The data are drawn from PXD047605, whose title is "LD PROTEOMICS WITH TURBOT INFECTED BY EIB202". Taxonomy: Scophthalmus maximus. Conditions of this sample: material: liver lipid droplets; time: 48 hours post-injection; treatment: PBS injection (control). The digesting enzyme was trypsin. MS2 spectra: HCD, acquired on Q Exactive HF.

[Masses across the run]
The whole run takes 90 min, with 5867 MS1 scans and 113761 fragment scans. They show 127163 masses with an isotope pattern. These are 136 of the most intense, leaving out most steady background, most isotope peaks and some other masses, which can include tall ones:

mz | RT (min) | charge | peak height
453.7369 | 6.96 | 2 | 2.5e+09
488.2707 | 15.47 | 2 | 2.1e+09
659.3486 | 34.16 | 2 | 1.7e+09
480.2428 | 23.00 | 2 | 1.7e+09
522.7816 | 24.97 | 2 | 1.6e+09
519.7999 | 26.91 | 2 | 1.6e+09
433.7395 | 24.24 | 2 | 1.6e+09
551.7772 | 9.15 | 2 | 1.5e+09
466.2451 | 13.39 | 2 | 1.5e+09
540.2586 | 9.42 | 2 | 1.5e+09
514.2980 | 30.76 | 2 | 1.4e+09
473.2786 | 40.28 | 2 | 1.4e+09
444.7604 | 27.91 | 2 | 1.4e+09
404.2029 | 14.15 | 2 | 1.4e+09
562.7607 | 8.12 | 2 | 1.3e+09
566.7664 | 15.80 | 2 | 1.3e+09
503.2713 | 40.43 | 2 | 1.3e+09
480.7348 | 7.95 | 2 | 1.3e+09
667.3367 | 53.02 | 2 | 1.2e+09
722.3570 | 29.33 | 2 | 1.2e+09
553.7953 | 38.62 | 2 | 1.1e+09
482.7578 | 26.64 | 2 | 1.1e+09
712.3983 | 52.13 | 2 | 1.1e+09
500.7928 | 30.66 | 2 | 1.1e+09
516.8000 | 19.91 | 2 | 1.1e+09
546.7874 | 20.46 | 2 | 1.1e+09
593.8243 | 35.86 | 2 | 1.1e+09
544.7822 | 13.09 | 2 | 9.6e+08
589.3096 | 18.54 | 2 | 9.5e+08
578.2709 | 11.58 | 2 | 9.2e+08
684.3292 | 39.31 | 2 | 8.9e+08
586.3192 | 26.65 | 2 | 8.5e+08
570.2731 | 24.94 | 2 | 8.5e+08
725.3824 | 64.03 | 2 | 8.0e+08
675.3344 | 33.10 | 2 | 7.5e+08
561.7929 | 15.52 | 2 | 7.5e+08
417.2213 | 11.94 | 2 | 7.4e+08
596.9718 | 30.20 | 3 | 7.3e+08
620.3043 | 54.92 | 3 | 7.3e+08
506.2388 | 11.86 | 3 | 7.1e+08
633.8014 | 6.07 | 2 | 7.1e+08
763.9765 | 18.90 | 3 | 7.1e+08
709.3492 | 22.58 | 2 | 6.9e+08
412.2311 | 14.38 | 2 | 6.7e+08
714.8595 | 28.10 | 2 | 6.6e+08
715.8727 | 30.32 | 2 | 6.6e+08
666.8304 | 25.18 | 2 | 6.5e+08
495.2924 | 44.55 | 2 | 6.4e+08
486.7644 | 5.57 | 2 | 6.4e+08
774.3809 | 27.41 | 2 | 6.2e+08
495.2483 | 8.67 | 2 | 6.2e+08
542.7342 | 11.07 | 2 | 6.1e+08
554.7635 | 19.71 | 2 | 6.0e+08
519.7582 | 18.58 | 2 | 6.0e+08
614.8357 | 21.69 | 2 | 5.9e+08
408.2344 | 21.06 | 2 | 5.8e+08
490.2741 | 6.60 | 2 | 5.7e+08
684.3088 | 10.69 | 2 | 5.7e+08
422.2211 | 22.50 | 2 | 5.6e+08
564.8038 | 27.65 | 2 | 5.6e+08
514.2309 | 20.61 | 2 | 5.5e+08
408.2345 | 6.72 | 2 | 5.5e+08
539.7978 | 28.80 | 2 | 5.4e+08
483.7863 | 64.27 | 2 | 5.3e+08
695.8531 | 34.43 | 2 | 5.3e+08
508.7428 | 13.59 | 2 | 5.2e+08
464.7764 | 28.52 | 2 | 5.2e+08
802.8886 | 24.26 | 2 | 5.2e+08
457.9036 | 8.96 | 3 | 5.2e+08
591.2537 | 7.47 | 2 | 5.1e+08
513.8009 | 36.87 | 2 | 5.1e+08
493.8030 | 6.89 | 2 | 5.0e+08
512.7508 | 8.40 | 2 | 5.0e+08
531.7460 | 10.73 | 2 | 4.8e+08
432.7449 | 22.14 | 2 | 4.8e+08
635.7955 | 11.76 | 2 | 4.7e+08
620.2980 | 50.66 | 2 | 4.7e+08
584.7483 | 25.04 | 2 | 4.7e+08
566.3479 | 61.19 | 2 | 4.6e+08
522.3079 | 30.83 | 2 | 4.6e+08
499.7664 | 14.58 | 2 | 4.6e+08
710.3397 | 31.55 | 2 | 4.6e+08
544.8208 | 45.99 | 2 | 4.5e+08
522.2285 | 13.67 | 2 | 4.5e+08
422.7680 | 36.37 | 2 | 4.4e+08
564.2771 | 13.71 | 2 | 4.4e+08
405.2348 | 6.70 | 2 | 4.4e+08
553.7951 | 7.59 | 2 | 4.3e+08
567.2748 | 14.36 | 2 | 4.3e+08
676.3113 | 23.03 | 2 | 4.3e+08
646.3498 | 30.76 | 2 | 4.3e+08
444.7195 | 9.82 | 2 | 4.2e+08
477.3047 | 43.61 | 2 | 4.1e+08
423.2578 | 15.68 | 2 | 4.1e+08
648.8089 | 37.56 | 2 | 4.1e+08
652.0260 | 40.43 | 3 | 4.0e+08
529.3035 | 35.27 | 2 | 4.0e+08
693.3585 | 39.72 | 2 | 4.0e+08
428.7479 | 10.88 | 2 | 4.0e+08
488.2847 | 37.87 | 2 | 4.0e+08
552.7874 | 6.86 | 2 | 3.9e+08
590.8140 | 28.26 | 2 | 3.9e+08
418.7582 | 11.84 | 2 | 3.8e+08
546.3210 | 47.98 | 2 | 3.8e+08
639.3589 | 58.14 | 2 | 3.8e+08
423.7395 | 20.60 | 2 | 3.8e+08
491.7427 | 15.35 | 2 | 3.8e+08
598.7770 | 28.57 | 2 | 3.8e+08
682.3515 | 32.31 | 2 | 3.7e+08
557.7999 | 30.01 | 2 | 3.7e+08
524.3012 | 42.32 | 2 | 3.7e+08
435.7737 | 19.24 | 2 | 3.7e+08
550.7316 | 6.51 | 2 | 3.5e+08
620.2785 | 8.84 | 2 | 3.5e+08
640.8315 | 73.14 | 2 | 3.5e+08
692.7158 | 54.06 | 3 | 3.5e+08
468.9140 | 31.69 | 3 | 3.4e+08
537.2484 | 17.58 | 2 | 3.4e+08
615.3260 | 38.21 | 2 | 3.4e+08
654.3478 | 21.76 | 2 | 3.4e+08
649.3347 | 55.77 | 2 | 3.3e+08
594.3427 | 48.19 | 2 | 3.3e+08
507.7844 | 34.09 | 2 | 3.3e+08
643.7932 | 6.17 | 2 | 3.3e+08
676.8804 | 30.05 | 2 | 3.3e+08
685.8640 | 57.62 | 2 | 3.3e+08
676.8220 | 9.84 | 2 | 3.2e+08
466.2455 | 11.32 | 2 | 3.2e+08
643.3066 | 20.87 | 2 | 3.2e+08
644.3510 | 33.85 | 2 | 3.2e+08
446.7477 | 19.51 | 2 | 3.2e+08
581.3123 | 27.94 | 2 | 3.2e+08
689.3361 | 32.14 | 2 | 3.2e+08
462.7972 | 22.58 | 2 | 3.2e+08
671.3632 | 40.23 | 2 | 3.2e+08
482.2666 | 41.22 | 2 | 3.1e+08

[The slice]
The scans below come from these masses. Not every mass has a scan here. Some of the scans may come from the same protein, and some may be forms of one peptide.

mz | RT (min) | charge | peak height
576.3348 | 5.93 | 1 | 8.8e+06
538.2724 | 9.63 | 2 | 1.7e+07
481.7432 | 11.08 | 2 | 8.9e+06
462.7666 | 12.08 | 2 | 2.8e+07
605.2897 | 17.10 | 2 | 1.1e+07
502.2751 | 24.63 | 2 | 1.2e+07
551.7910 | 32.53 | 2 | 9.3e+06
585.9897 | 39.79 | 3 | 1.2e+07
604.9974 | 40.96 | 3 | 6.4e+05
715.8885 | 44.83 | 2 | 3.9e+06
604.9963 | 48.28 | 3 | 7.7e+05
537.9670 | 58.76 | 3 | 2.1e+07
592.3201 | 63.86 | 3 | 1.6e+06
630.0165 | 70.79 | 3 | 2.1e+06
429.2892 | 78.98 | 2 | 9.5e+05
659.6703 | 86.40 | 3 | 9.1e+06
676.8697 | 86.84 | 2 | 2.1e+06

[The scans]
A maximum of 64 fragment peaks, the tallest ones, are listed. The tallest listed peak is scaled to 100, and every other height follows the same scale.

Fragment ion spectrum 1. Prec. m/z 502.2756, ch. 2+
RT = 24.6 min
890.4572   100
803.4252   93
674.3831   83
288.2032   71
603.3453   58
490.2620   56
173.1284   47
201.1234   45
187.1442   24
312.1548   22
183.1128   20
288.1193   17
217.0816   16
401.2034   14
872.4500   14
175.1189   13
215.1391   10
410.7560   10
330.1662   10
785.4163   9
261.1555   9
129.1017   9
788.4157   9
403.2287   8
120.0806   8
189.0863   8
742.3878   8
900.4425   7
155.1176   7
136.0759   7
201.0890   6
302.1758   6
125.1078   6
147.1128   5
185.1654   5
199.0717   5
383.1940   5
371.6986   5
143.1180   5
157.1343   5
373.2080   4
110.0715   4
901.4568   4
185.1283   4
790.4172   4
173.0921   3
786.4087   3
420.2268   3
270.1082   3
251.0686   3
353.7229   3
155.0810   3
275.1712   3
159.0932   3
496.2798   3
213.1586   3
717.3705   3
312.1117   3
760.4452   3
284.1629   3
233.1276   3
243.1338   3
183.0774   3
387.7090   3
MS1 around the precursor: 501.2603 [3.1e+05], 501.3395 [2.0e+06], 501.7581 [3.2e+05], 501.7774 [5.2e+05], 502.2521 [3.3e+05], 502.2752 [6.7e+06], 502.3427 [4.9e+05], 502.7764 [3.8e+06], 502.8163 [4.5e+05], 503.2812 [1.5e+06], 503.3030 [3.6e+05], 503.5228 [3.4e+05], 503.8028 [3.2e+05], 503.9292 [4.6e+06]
Interpreted peaks: 175.1189 = y1 +R; 288.2032 = y2 +L; 403.2287 = y3 +D; 490.2620 = y4 +S; 603.3453 = y5 +L; 302.1758 = y5++; 674.3831 = y6 +A; 803.4252 = y7 +E; 890.4572 = y8 +S; 201.1234 = b2 +LS; 330.1662 = b3 +E; 401.2034 = b4 +A; 785.4163 = y7-H2O; 872.4500 = y8-H2O; 183.1128 = b2-H2O; 312.1548 = b3-H2O; 383.1940 = b4-H2O; 496.2798 = b5-H2O; 173.1284 = a2; 373.2080 = a4; 157.1343 = internal AL-CO; 173.0921 = internal EA-CO; 183.0774 = internal EA-H2O; 185.1283 = internal AL; 189.0863 = internal SE-CO; 199.0717 = internal SE-H2O; 201.0890 = internal EA; 217.0816 = internal SE; 270.1082 = internal SEA-H2O; 288.1193 = internal SEA
Possible sequences:
* LSEALSDLR, probability 0.99

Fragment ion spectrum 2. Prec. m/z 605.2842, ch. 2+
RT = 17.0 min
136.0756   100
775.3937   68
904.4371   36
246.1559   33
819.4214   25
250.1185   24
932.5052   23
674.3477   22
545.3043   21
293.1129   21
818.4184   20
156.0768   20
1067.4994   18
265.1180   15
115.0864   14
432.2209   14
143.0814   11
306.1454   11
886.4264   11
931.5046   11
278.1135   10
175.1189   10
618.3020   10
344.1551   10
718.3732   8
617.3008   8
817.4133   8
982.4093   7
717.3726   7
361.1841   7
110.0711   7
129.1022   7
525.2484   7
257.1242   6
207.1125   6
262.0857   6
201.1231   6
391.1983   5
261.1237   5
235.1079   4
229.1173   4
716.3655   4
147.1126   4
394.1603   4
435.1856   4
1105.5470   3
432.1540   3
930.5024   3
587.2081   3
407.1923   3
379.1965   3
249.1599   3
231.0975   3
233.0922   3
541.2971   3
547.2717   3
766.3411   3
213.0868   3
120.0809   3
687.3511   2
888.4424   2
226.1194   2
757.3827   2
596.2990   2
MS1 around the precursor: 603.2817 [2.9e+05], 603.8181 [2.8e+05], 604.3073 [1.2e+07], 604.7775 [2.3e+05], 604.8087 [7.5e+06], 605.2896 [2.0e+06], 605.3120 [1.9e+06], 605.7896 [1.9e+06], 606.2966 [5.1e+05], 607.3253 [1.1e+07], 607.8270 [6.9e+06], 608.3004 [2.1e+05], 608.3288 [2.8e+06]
Interpreted peaks: 175.1189 = y1 +R; 246.1559 = y2 +A; 361.1841 = y3 +D; 432.2209 = y4 +A; 545.3043 = y5 +L; 674.3477 = y6 +E; 775.3937 = y7 +T; 904.4371 = y8 +E; 1067.4994 = y9 +Y; 143.0814 = b2 +AA; 306.1454 = b3 +Y; 435.1856 = b4 +E; 344.1551 = y3-NH3; 757.3827 = y7-H2O; 379.1965 = y7-H2O++; 886.4264 = y8-H2O; 525.2484 = y9-H2O++; 115.0864 = a2; 407.1923 = a4; 207.1125 = internal AY-CO; 213.0868 = internal ET-H2O; 231.0975 = internal ET; 235.1079 = internal AY; 265.1180 = internal YE-CO; 293.1129 = internal YE; 394.1603 = internal YET; 136.0756 = imm. Y
Possible sequences:
* AAYETELADAR, probability 0.90

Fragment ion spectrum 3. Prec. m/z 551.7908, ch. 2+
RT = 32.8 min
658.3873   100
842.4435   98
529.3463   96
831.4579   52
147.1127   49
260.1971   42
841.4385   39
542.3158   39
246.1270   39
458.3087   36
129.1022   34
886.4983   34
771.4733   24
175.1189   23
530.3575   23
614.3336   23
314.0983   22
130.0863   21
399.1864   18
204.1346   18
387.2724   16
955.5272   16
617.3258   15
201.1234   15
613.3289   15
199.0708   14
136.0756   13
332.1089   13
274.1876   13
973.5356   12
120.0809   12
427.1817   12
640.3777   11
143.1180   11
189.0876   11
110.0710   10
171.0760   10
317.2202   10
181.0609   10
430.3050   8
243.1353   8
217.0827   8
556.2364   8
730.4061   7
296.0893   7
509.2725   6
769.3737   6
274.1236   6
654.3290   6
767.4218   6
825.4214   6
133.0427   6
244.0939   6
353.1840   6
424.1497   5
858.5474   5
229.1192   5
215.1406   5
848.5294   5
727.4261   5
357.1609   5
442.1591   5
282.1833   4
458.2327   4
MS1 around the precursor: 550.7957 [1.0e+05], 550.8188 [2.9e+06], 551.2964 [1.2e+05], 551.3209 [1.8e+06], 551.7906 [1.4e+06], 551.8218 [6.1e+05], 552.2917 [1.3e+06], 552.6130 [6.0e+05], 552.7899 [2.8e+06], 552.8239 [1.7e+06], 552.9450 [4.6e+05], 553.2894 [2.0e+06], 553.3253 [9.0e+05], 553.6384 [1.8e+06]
Interpreted peaks: 175.1189 = y1 +R; 274.1876 = y2 +V; 387.2724 = y3 +L; 458.3087 = y4 +A; 529.3463 = y5 +A; 658.3873 = y6 +E; 771.4733 = y7 +L; 886.4983 = y8 +D; 973.5356 = y9 +S; 217.0827 = b2 +ES; 332.1089 = b3 +D; 640.3777 = y6-H2O; 955.5272 = y9-H2O; 199.0708 = b2-H2O; 314.0983 = b3-H2O; 427.1817 = b4-H2O; 189.0876 = a2
Possible sequences:
* ESDLEAALVR, probability 0.99

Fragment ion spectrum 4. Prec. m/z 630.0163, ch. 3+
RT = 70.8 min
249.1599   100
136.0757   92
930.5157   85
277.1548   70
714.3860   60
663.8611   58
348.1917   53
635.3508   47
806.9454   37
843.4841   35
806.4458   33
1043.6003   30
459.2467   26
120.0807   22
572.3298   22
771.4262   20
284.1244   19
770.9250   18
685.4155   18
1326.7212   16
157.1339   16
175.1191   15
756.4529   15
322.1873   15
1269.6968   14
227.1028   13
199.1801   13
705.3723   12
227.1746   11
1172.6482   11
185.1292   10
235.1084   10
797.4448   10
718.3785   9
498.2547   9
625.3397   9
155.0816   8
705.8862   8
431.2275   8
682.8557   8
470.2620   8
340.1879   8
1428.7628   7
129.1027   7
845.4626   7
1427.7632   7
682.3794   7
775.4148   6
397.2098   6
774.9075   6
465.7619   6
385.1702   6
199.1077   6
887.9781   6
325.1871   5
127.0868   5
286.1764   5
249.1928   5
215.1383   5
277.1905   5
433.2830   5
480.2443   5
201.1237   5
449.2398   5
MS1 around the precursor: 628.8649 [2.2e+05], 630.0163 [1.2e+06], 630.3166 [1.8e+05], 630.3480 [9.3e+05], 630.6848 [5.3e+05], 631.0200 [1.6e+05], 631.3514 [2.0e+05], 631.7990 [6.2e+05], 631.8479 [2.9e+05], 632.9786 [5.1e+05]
Interpreted peaks: 175.1191 = y1 +R; 322.1873 = y2 +F; 459.2467 = y3 +H; 572.3298 = y4 +L; 685.4155 = y5 +L; 756.4529 = y6 +A; 843.4841 = y7 +S; 930.5157 = y8 +S; 465.7619 = y8++; 1043.6003 = y9 +L; 1172.6482 = y10 +E; 1269.6968 = y11 +P; 635.3508 = y11++; 1326.7212 = y12 +G; 663.8611 = y12++; 1427.7632 = y13 +T; 714.3860 = y13++; 770.9250 = y14++ +L; 806.4458 = y15++ +A; 887.9781 = y16++ +Y; 277.1548 = b2 +LY; 348.1917 = b3 +A; 797.4448 = y15-H2O++; 249.1599 = a2; 127.0868 = internal GP-CO; 155.0816 = internal GP; 157.1339 = internal AL-CO; 185.1292 = internal AL; 199.1077 = internal PE-CO; 199.1801 = internal LL-CO; 201.1237 = internal LS; 215.1383 = internal LT; 227.1028 = internal PE; 227.1746 = internal LL; 235.1084 = internal YA; 284.1244 = internal GPE; 286.1764 = internal ALT; 340.1879 = internal PEL; 385.1702 = internal TGPE; 397.2098 = internal GPEL; 449.2398 = internal YALT; 120.0807 = imm. F; 136.0757 = imm. Y; 771.4262 = y14++ isotope; 806.9454 = y15++ isotope; 1428.7628 = y13 isotope
Possible sequences:
* LYALTGPELSSALLHFR, probability 0.99

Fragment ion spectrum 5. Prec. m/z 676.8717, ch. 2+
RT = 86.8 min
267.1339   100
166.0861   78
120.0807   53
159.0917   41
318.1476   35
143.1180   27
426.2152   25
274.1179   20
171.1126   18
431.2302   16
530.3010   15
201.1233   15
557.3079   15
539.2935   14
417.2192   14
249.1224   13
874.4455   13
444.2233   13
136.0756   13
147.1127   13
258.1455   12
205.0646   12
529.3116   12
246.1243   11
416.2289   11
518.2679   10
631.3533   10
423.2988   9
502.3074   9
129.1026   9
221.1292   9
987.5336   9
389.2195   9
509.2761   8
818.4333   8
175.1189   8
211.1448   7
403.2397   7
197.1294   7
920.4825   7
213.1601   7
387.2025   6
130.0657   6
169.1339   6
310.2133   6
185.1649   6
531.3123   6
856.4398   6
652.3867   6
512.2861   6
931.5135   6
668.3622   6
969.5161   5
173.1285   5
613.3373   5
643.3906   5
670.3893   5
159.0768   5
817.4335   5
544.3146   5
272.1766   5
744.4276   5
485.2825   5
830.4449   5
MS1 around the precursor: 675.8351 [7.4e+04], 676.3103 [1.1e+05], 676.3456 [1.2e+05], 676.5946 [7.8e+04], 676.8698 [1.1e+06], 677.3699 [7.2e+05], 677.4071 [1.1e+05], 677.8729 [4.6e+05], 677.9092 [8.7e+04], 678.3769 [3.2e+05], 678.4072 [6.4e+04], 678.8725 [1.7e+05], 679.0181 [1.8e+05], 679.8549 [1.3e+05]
Interpreted peaks: 166.0861 = y1 +F; 267.1339 = y2 +T; 171.1126 = b2 +GL; 258.1455 = b3 +S; 444.2233 = b4 +W; 557.3079 = b5 +I; 670.3893 = b6 +L; 874.4455 = b8 +GM(ox); 987.5336 = b9 +L; 249.1224 = y2-H2O; 426.2152 = b4-H2O; 539.2935 = b5-H2O; 652.3867 = b6-H2O; 856.4398 = b8-H2O; 969.5161 = b9-H2O; 143.1180 = a2; 416.2289 = a4; 529.3116 = a5; 173.1285 = internal LS-CO; 185.1649 = internal LV-CO; 201.1233 = internal LS; 205.0646 = internal GM(ox); 213.1601 = internal LV; 246.1243 = internal SW-CO; 274.1179 = internal SW; 318.1476 = internal LGM(ox); 387.2025 = internal LSW; 417.2192 = internal GM(ox)LV; 431.2302 = internal ILGM(ox); 120.0807 = imm. F; 159.0917 = imm. W
Possible sequences:
* GLSWILGM(ox)LVTF, probability 0.99

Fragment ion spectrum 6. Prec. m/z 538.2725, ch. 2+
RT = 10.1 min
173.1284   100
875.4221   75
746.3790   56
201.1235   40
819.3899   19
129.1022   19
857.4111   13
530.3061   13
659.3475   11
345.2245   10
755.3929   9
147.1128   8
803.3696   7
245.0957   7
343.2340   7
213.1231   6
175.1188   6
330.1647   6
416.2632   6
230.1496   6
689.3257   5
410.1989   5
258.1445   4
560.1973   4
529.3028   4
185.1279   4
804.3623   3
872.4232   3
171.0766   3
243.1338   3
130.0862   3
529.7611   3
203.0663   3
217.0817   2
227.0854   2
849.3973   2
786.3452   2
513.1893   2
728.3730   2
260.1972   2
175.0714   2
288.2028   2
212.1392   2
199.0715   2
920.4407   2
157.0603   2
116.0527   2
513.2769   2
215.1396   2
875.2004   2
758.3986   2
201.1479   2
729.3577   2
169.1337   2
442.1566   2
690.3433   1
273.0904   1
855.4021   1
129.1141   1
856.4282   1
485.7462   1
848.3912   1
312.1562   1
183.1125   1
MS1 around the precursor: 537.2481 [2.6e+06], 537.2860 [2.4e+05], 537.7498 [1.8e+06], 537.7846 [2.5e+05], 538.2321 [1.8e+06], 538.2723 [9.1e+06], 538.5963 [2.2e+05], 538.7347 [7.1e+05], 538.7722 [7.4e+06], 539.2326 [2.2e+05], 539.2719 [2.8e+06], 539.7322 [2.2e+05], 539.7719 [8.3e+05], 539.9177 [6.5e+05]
Interpreted peaks: 175.1188 = y1 +R; 288.2028 = y2 +L; 345.2245 = y3 +G; 416.2632 = y4 +A; 530.3061 = y5 +N; 659.3475 = y6 +E; 746.3790 = y7 +S; 875.4221 = y8 +E; 201.1235 = b2 +SL; 330.1647 = b3 +E; 513.2769 = y5-NH3; 728.3730 = y7-H2O; 729.3577 = y7-NH3; 857.4111 = y8-H2O; 485.7462 = y9-H2O++; 183.1125 = b2-H2O; 312.1562 = b3-H2O; 173.1284 = a2; 529.7611 = prec-NH3++; 199.0715 = internal ES-H2O; 215.1396 = internal LE-CO; 217.0817 = internal ES; 243.1338 = internal LE; 129.1141 = imm. R
Possible sequences:
* SLESENAGLR, probability 0.99

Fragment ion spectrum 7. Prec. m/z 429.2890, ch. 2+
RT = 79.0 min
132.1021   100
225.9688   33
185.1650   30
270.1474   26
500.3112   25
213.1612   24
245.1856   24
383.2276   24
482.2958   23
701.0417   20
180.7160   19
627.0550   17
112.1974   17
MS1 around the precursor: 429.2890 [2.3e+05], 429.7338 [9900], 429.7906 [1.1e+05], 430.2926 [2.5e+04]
Interpreted peaks: 132.1021 = y1 +L; 245.1856 = y2 +L; 213.1612 = b2 +VL; 500.3112 = b5 +STV; 383.2276 = b4-H2O; 482.2958 = b5-H2O; 185.1650 = a2
Possible sequences:
* VLSTVLLL, probability 0.99

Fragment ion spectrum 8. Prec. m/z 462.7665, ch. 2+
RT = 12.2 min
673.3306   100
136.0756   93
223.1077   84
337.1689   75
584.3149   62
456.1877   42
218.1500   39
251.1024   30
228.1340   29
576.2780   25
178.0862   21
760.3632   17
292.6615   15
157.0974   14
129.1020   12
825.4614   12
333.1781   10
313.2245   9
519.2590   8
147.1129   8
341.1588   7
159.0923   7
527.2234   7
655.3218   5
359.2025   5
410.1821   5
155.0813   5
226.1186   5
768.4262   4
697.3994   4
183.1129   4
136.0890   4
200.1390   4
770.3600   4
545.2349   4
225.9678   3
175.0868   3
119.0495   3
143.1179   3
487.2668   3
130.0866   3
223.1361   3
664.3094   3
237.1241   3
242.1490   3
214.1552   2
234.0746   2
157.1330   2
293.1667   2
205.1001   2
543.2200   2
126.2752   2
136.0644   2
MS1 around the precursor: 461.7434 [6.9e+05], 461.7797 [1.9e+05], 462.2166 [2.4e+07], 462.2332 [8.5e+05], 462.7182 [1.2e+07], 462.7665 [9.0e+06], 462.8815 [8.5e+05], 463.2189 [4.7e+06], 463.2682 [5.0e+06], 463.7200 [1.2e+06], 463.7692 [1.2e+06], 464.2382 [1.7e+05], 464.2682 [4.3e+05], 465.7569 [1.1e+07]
Interpreted peaks: 359.2025 = y3 +PSR; 487.2668 = y4 +Q; 584.3149 = y5 +P; 292.6615 = y5++; 697.3994 = y6 +L; 825.4614 = y8 +GA; 157.0974 = b2 +VG; 228.1340 = b3 +A; 129.1020 = a2; 200.1390 = a3; 242.1490 = internal GAL
Possible sequences:
* VGALPQPSR, probability 0.99

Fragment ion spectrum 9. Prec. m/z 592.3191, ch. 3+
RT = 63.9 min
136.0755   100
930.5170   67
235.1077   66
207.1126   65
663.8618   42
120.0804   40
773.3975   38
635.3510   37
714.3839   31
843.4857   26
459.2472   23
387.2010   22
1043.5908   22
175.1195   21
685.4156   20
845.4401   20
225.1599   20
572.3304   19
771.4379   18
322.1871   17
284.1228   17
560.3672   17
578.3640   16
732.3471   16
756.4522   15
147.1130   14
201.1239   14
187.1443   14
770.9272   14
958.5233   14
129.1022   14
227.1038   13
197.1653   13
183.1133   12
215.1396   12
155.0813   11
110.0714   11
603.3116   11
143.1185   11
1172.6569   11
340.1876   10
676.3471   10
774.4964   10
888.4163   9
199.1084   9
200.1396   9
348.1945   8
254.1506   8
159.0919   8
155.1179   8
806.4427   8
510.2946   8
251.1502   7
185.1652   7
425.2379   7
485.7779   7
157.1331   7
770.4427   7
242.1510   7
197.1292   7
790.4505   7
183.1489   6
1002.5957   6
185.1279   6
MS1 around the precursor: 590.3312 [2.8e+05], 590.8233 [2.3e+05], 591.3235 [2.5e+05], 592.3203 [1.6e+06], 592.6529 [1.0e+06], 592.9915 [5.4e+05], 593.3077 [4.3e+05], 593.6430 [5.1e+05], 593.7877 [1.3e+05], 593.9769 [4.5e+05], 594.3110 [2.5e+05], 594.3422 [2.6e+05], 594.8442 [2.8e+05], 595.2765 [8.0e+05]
Compared with scan 4, the neutral mass is about 113.09 Da lighter. Shared peaks include that scan's y7, y8, y9, y11++, y12++, y13++, y14++ and y15++. Moved by the same mass: that scan's b3 to 235.1077 (b2 here).
Interpreted peaks: 175.1195 = y1 +R; 322.1871 = y2 +F; 459.2472 = y3 +H; 572.3304 = y4 +L; 685.4156 = y5 +L; 756.4522 = y6 +A; 843.4857 = y7 +S; 930.5170 = y8 +S; 1043.5908 = y9 +L; 635.3510 = y11++ +PE; 663.8618 = y12++ +G; 714.3839 = y13++ +T; 770.9272 = y14++ +L; 806.4427 = y15++ +A; 235.1077 = b2 +YA; 348.1945 = b3 +L; 603.3116 = b6 +TGP; 732.3471 = b7 +E; 845.4401 = b8 +L; 207.1126 = a2; 155.0813 = internal GP; 157.1331 = internal AL-CO; 183.1133 = internal LS-H2O; 185.1279 = internal AL; 187.1443 = internal LT-CO; 197.1292 = internal LT-H2O; 199.1084 = internal PE-CO; 201.1239 = internal LS; 215.1396 = internal LT; 227.1038 = internal PE; 251.1502 = internal LH; 284.1228 = internal GPE; 340.1876 = internal PEL; 110.0714 = imm. H; 120.0804 = imm. F; 136.0755 = imm. Y
Possible sequences:
* YALTGPELSSALLHFR, probability 0.99

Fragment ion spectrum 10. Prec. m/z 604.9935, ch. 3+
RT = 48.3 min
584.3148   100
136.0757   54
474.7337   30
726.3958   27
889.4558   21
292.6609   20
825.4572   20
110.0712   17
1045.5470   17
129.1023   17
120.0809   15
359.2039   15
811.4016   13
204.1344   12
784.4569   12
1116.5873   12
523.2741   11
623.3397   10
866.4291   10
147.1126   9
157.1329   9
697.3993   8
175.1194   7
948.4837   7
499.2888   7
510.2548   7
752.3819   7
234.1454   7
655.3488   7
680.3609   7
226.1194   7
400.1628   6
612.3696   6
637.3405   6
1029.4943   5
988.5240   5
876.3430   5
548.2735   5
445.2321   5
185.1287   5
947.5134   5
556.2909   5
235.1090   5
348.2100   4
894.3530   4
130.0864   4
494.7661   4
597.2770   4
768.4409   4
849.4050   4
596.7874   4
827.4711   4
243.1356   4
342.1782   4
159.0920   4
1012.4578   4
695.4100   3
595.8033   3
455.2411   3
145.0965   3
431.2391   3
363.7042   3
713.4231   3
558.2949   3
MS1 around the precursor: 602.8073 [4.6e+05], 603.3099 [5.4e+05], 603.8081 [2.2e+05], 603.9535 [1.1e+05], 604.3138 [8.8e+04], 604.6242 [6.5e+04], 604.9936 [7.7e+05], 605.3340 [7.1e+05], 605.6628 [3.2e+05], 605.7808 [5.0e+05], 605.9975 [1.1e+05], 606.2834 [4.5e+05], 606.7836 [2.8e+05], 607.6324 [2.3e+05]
Relative to scan 8, the neutral mass is about 888.44 Da heavier. Recurring here: that scan's y3, y5, y5++, y6 and y8. Shifted by that mass: that scan's b2 to 1045.5470 (b9 here), b3 to 1116.5873 (b10 here).
Interpreted peaks: 175.1194 = y1 +R; 359.2039 = y3 +PS; 584.3148 = y5 +PQ; 292.6609 = y5++; 697.3993 = y6 +L; 768.4409 = y7 +A; 825.4572 = y8 +G; 455.2411 = b3 +IFH(cam); 556.2909 = b4 +T; 726.3958 = b6 +VA; 363.7042 = b6++; 889.4558 = b7 +Y; 445.2321 = b7++; 988.5240 = b8 +V; 494.7661 = b8++; 1045.5470 = b9 +G; 523.2741 = b9++; 1116.5873 = b10 +A; 342.1782 = y3-NH3; 637.3405 = b5-H2O; 157.1329 = internal AL-CO; 185.1287 = internal AL; 226.1194 = internal PQ; 235.1090 = internal AY; 110.0712 = imm. H; 120.0809 = imm. F; 136.0757 = imm. Y
Possible sequences:
* IFH(cam)TVAYVGALPQPSR, probability 0.50
* (cam)-IFHTVAYVGALPQPSR, probability 0.15
Same sequence; the site is what is uncertain.

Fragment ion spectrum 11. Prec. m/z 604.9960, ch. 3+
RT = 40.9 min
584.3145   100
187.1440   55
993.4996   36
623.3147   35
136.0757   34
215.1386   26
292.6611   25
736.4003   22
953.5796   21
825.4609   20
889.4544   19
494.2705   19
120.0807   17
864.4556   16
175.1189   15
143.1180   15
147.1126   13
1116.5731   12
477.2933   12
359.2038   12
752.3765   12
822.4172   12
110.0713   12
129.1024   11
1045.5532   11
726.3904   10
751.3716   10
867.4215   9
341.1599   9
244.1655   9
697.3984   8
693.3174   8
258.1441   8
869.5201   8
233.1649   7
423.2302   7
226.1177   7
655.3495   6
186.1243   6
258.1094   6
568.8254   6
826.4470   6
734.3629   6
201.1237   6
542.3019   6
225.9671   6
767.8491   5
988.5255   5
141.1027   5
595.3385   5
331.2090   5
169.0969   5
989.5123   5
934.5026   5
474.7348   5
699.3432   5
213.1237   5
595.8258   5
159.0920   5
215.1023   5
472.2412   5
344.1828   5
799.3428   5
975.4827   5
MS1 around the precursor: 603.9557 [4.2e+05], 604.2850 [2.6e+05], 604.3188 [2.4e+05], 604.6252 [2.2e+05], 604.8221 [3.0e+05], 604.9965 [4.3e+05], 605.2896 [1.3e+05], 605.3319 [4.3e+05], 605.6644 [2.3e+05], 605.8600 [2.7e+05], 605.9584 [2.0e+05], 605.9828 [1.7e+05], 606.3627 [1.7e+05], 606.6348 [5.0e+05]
Compared with scan 8, the neutral mass is about 888.45 Da heavier. The peaks in common include scan 8's y3, y5, y5++, y6 and y8. Shifted by that mass: scan 8's b2 to 1045.5532 (b9 here), b3 to 1116.5731 (b10 here).
Interpreted peaks: 175.1189 = y1 +R; 359.2038 = y3 +PS; 584.3145 = y5 +PQ; 292.6611 = y5++; 697.3984 = y6 +L; 825.4609 = y8 +GA; 655.3495 = b5; 726.3904 = b6 +A; 889.4544 = b7 +Y; 988.5255 = b8 +V; 1045.5532 = b9 +G; 1116.5731 = b10 +A; 233.1649 = a2; 110.0713 = imm. H; 120.0807 = imm. F; 136.0757 = imm. Y
Possible sequences:
* IFH(cam)TVAYVGALPQPSR, probability 0.60
* (cam)-IFHTVAYVGALPQPSR, probability 0.10
Same sequence; the site is what is uncertain.

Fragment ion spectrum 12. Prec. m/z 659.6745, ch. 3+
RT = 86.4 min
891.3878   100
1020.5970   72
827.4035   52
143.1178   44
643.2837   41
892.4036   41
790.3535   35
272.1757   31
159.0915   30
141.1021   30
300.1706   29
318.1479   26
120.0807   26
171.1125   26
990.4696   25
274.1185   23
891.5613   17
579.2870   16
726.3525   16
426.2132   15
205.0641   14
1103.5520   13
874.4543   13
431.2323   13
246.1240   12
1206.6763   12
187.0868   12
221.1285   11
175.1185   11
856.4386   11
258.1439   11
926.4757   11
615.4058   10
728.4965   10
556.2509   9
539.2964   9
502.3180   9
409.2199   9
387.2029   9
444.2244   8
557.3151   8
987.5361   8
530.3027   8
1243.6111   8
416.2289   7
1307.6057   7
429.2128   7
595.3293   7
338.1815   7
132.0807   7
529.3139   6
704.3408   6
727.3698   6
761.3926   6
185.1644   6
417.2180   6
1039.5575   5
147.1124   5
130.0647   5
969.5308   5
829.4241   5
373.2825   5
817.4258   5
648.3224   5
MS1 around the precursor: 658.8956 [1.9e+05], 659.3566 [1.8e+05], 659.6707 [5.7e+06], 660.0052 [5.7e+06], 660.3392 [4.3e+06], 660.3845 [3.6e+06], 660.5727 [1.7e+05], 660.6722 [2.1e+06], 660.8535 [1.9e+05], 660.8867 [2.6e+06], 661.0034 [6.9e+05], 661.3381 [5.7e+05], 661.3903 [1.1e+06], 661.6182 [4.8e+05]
Against scan 5, this peptide measures about 624.27 Da heavier. The peaks in common include that scan's b2, b3, b4, b5, b8 and b9. Moved by the same mass: that scan's y1 to 790.3535 (y6 here), y2 to 891.3878 (y7 here).
Interpreted peaks: 175.1185 = y1 +R; 338.1815 = y2 +Y; 409.2199 = y3 +A; 556.2509 = y4 +M(ox); 643.2837 = y5 +S; 790.3535 = y6 +F; 891.3878 = y7 +T; 990.4696 = y8 +V; 1103.5520 = y9 +L; 1307.6057 = y11 +GM(ox); 171.1125 = b2 +GL; 258.1439 = b3 +S; 444.2244 = b4 +W; 557.3151 = b5 +I; 874.4543 = b8 +LGM(ox); 987.5361 = b9 +L; 579.2870 = y5-CH4SO; 726.3525 = y6-CH4SO; 827.4035 = y7-CH4SO; 926.4757 = y8-CH4SO; 1039.5575 = y9-CH4SO; 1243.6111 = y11-CH4SO; 426.2132 = b4-H2O; 539.2964 = b5-H2O; 856.4386 = b8-H2O; 969.5308 = b9-H2O; 143.1178 = a2; 416.2289 = a4; 529.3139 = a5; 205.0641 = internal GM(ox); 246.1240 = internal SW-CO; 274.1185 = internal SW; 318.1479 = internal LGM(ox); 387.2029 = internal LSW; 417.2180 = internal GM(ox)LV; 431.2323 = internal ILGM(ox); 120.0807 = imm. F; 159.0915 = imm. W
Possible sequences:
* GLSWILGM(ox)LVTFSM(ox)AYR, probability 0.90
Likely interfering peptide: LWEYLLELLK (2+), giving 147.1124 = y1; 300.1706 = b2; 373.2825 = y3; 429.2128 = b3; 615.4058 = y5; 1020.5970 = y8; 1206.6763 = y9

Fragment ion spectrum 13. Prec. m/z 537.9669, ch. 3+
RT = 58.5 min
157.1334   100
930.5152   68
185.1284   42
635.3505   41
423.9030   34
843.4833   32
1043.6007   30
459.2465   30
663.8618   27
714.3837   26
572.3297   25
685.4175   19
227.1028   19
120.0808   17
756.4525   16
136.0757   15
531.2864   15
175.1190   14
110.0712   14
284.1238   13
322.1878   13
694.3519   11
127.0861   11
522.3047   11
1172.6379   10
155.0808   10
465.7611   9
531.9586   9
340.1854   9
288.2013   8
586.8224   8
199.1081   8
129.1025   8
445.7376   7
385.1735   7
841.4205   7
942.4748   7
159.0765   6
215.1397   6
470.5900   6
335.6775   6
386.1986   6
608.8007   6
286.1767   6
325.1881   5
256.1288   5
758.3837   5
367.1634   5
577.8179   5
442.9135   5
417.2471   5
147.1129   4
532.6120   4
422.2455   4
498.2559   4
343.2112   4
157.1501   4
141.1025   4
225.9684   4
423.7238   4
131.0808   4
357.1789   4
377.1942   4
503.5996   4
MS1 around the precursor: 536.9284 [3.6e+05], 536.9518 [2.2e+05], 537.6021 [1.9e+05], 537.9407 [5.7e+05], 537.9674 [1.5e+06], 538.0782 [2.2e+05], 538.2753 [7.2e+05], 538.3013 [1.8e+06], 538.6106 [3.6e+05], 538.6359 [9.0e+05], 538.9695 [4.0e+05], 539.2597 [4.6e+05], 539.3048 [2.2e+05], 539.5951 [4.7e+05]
Compared with scan 9, the neutral mass is about 163.06 Da lighter. The peaks in common include that scan's y5, y6, y7, y8, y9, y11++, y12++ and y13++.
Interpreted peaks: 175.1190 = y1 +R; 322.1878 = y2 +F; 459.2465 = y3 +H; 572.3297 = y4 +L; 685.4175 = y5 +L; 343.2112 = y5++; 756.4525 = y6 +A; 843.4833 = y7 +S; 422.2455 = y7++; 930.5152 = y8 +S; 465.7611 = y8++; 1043.6007 = y9 +L; 522.3047 = y9++; 1172.6379 = y10 +E; 586.8224 = y10++; 635.3505 = y11++ +P; 663.8618 = y12++ +G; 442.9135 = y12+++; 714.3837 = y13++ +T; 185.1284 = b2 +AL; 286.1767 = b3 +T; 577.8179 = y10-H2O++; 325.1881 = b4-H2O; 157.1334 = a2; 531.9586 = prec-H2O+++; 127.0861 = internal GP-CO; 131.0808 = internal TG-CO; 155.0808 = internal GP; 159.0765 = internal TG; 199.1081 = internal PE-CO; 215.1397 = internal LT; 227.1028 = internal PE; 256.1288 = internal TGP; 284.1238 = internal GPE; 340.1854 = internal PEL; 385.1735 = internal TGPE; 110.0712 = imm. H; 120.0808 = imm. F
Possible sequences:
* ALTGPELSSALLHFR, probability 0.99

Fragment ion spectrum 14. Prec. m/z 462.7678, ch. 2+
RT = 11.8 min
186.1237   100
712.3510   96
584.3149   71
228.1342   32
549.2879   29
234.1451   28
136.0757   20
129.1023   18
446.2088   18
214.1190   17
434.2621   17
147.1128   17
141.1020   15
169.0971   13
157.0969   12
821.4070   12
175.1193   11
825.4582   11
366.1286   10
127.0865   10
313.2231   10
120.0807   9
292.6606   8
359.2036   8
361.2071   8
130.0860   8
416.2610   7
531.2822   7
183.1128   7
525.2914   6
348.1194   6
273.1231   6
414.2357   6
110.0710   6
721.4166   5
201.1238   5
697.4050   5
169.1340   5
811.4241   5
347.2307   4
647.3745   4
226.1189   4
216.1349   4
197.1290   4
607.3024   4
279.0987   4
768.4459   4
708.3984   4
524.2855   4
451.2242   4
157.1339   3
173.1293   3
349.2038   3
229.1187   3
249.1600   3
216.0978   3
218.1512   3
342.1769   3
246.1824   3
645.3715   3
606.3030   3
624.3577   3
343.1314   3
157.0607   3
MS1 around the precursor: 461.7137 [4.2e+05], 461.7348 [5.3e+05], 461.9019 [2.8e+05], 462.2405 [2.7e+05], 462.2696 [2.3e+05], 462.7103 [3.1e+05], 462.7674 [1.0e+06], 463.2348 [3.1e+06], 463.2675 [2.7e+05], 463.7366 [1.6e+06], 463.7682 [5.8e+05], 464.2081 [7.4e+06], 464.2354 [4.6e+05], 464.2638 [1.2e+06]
The same precursor as scan 8 and at about the same time. The peaks in common include scan 8's b2, b3, y3, y5, y5++, y6 and y8.
Interpreted peaks: 175.1193 = y1 +R; 359.2036 = y3 +PS; 584.3149 = y5 +PQ; 292.6606 = y5++; 697.4050 = y6 +L; 349.2038 = y6++; 825.4582 = y8 +GA; 157.0969 = b2 +VG; 228.1342 = b3 +A; 342.1769 = y3-NH3; 645.3715 = b7-H2O; 129.1023 = a2
Possible sequences:
* VGALPQPSR, probability 0.99

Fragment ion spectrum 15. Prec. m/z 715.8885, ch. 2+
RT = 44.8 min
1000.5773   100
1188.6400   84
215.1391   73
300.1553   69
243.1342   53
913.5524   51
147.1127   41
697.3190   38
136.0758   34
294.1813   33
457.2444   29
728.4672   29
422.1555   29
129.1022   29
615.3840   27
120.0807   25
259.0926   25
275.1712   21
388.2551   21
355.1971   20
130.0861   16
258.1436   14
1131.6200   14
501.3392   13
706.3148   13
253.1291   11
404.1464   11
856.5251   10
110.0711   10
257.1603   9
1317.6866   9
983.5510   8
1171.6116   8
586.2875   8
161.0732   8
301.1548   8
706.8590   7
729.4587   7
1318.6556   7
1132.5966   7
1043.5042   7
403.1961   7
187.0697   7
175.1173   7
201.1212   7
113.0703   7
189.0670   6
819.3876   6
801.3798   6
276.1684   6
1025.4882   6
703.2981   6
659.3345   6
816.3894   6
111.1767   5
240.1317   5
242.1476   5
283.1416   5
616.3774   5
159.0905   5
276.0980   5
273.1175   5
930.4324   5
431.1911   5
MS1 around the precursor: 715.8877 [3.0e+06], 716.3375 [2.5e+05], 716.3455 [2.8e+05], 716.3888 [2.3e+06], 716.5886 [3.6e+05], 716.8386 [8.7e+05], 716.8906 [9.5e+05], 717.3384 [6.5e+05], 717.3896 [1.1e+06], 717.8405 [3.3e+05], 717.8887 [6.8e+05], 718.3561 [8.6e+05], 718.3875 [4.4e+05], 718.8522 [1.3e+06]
Interpreted peaks: 147.1127 = y1 +K; 275.1712 = y2 +Q; 388.2551 = y3 +L; 501.3392 = y4 +L; 615.3840 = y5 +N; 728.4672 = y6 +L; 856.5251 = y7 +Q; 913.5524 = y8 +G; 1000.5773 = y9 +S; 1131.6200 = y10 +M; 1188.6400 = y11 +G; 1317.6866 = y12 +E; 243.1342 = b2 +LE; 300.1553 = b3 +G; 431.1911 = b4 +M; 816.3894 = b8; 930.4324 = b9 +N; 129.1022 = y1-H2O; 130.0861 = y1-NH3; 257.1603 = y2-H2O; 258.1436 = y2-NH3; 983.5510 = y9-NH3; 1171.6116 = y11-NH3; 215.1391 = a2; 161.0732 = internal GM-CO; 187.0697 = internal EG; 189.0670 = internal GM; 242.1476 = internal QL; 273.1175 = internal SGQ
Possible sequences:
* LEGMSGQLNLLQK, probability 0.99

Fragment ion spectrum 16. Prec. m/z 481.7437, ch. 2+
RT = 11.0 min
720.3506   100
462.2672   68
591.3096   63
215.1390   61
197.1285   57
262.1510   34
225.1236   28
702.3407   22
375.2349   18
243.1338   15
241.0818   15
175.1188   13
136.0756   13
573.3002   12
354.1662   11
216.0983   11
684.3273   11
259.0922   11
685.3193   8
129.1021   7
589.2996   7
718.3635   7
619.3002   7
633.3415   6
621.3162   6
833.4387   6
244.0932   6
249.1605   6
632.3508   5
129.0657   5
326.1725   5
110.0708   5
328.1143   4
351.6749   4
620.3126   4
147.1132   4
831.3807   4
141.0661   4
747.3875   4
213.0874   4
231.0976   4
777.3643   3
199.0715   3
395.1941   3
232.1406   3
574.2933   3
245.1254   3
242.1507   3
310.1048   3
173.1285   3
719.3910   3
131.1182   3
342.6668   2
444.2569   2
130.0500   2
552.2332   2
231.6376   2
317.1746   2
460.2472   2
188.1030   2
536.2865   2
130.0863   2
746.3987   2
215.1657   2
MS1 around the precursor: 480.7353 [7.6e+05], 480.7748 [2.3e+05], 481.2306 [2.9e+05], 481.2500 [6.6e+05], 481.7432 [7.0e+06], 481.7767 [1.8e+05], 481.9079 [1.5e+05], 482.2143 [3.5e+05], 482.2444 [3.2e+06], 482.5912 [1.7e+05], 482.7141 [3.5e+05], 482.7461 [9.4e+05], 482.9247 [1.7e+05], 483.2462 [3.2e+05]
Interpreted peaks: 175.1188 = y1 +R; 262.1510 = y2 +S; 375.2349 = y3 +L; 462.2672 = y4 +S; 231.6376 = y4++; 591.3096 = y5 +E; 720.3506 = y6 +E; 833.4387 = y7 +L; 243.1338 = b2 +EL; 245.1254 = y2-NH3; 444.2569 = y4-H2O; 573.3002 = y5-H2O; 702.3407 = y6-H2O; 351.6749 = y6-H2O++; 225.1236 = b2-H2O; 354.1662 = b3-H2O; 215.1390 = a2; 231.0976 = internal EE-CO; 241.0818 = internal EE-H2O; 259.0922 = internal EE
Possible sequences:
* ELEESLSR, probability 0.99

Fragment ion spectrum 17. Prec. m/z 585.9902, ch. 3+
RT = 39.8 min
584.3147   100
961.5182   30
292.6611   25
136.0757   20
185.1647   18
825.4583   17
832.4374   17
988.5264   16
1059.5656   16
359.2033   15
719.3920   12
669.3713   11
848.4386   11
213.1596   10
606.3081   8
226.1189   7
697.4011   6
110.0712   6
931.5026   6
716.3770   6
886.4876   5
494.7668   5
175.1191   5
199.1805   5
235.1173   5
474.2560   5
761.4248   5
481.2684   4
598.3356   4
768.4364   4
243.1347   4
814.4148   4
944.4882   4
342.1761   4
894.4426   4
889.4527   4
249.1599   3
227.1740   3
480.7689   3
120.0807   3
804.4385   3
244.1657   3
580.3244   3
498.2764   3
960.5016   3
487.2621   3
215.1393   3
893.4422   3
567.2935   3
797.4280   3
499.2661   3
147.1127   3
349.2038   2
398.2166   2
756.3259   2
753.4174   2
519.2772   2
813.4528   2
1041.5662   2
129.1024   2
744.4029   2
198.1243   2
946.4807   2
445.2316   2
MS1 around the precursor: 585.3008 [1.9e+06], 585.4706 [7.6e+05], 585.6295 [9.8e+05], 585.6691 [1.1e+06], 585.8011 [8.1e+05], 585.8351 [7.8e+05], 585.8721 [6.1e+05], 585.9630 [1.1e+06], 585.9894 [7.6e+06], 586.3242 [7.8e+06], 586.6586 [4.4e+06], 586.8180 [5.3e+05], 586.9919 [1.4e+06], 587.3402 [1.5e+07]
Relative to scan 14, the neutral mass is about 831.43 Da heavier. Shared peaks include that scan's y1, y3, y5, y5++, y6, y6++ and y8. Moved by the same mass: that scan's b2 to 988.5264 (b9 here), b3 to 1059.5656 (b10 here).
Interpreted peaks: 175.1191 = y1 +R; 359.2033 = y3 +PS; 487.2621 = y4 +Q; 584.3147 = y5 +P; 292.6611 = y5++; 697.4011 = y6 +L; 349.2038 = y6++; 768.4364 = y7 +A; 825.4583 = y8 +G; 398.2166 = b3 +IFH; 499.2661 = b4 +T; 598.3356 = b5 +V; 669.3713 = b6 +A; 832.4374 = b7 +Y; 931.5026 = b8 +V; 988.5264 = b9 +G; 494.7668 = b9++; 1059.5656 = b10 +A; 342.1761 = y3-NH3; 567.2935 = y5-NH3; 804.4385 = a7; 198.1243 = internal PQ-CO; 226.1189 = internal PQ; 110.0712 = imm. H; 120.0807 = imm. F; 136.0757 = imm. Y
Possible sequences:
* IFHTVAYVGALPQPSR, probability 0.99

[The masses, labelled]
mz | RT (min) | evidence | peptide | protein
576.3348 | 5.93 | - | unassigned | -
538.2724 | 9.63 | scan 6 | SLESENAGLR | Lamin (A0A6A4TR39)
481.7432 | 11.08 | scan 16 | ELEESLSR | Lamin (A0A6A4TR39)
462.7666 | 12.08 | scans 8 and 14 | VGALPQPSR | MGST1
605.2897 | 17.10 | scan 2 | AAYETELADAR | Lamin (A0A6A4TR39)
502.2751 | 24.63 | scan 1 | LSEALSDLR | Lamin (A0A6A4TR39)
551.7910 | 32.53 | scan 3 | ESDLEAALVR | Lamin (A0A6A4TR39)
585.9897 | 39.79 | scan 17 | IFHTVAYVGALPQPSR | MGST1
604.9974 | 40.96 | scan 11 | IFH(cam)TVAYVGALPQPSR (uncertain) | MGST1, if the peptide is right
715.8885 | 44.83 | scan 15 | LEGMSGQLNLLQK | Lamin (A0A6A4TR39)
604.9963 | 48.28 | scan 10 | IFH(cam)TVAYVGALPQPSR (uncertain) | MGST1, if the peptide is right
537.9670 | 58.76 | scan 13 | ALTGPELSSALLHFR | MGST1
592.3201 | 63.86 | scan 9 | YALTGPELSSALLHFR | MGST1
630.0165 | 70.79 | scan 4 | LYALTGPELSSALLHFR | MGST1
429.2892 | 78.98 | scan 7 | VLSTVLLL | MGST1
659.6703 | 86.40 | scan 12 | GLSWILGM(ox)LVTFSM(ox)AYR | MGST1
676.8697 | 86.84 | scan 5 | GLSWILGM(ox)LVTF | MGST1

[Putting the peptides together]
- Scans 1, 2, 3, 6, 15 and 16: 6 peptides of Lamin (F2P81_002589, A0A6A4TR39). These scans cover residues 45-54, 73-83, 118-127, 235-243, 293-305 and 316-323 of its 665 residues.
- Scans 4, 5, 7, 8, 9, 12, 13, 14 and 17: 8 peptides of Microsomal glutathione S-transferase 1 (MGST1, A0A2U9BAV4). These scans cover residues 88-104 and 111-151 of its 151 residues. Scans 10 and 11 may belong here too.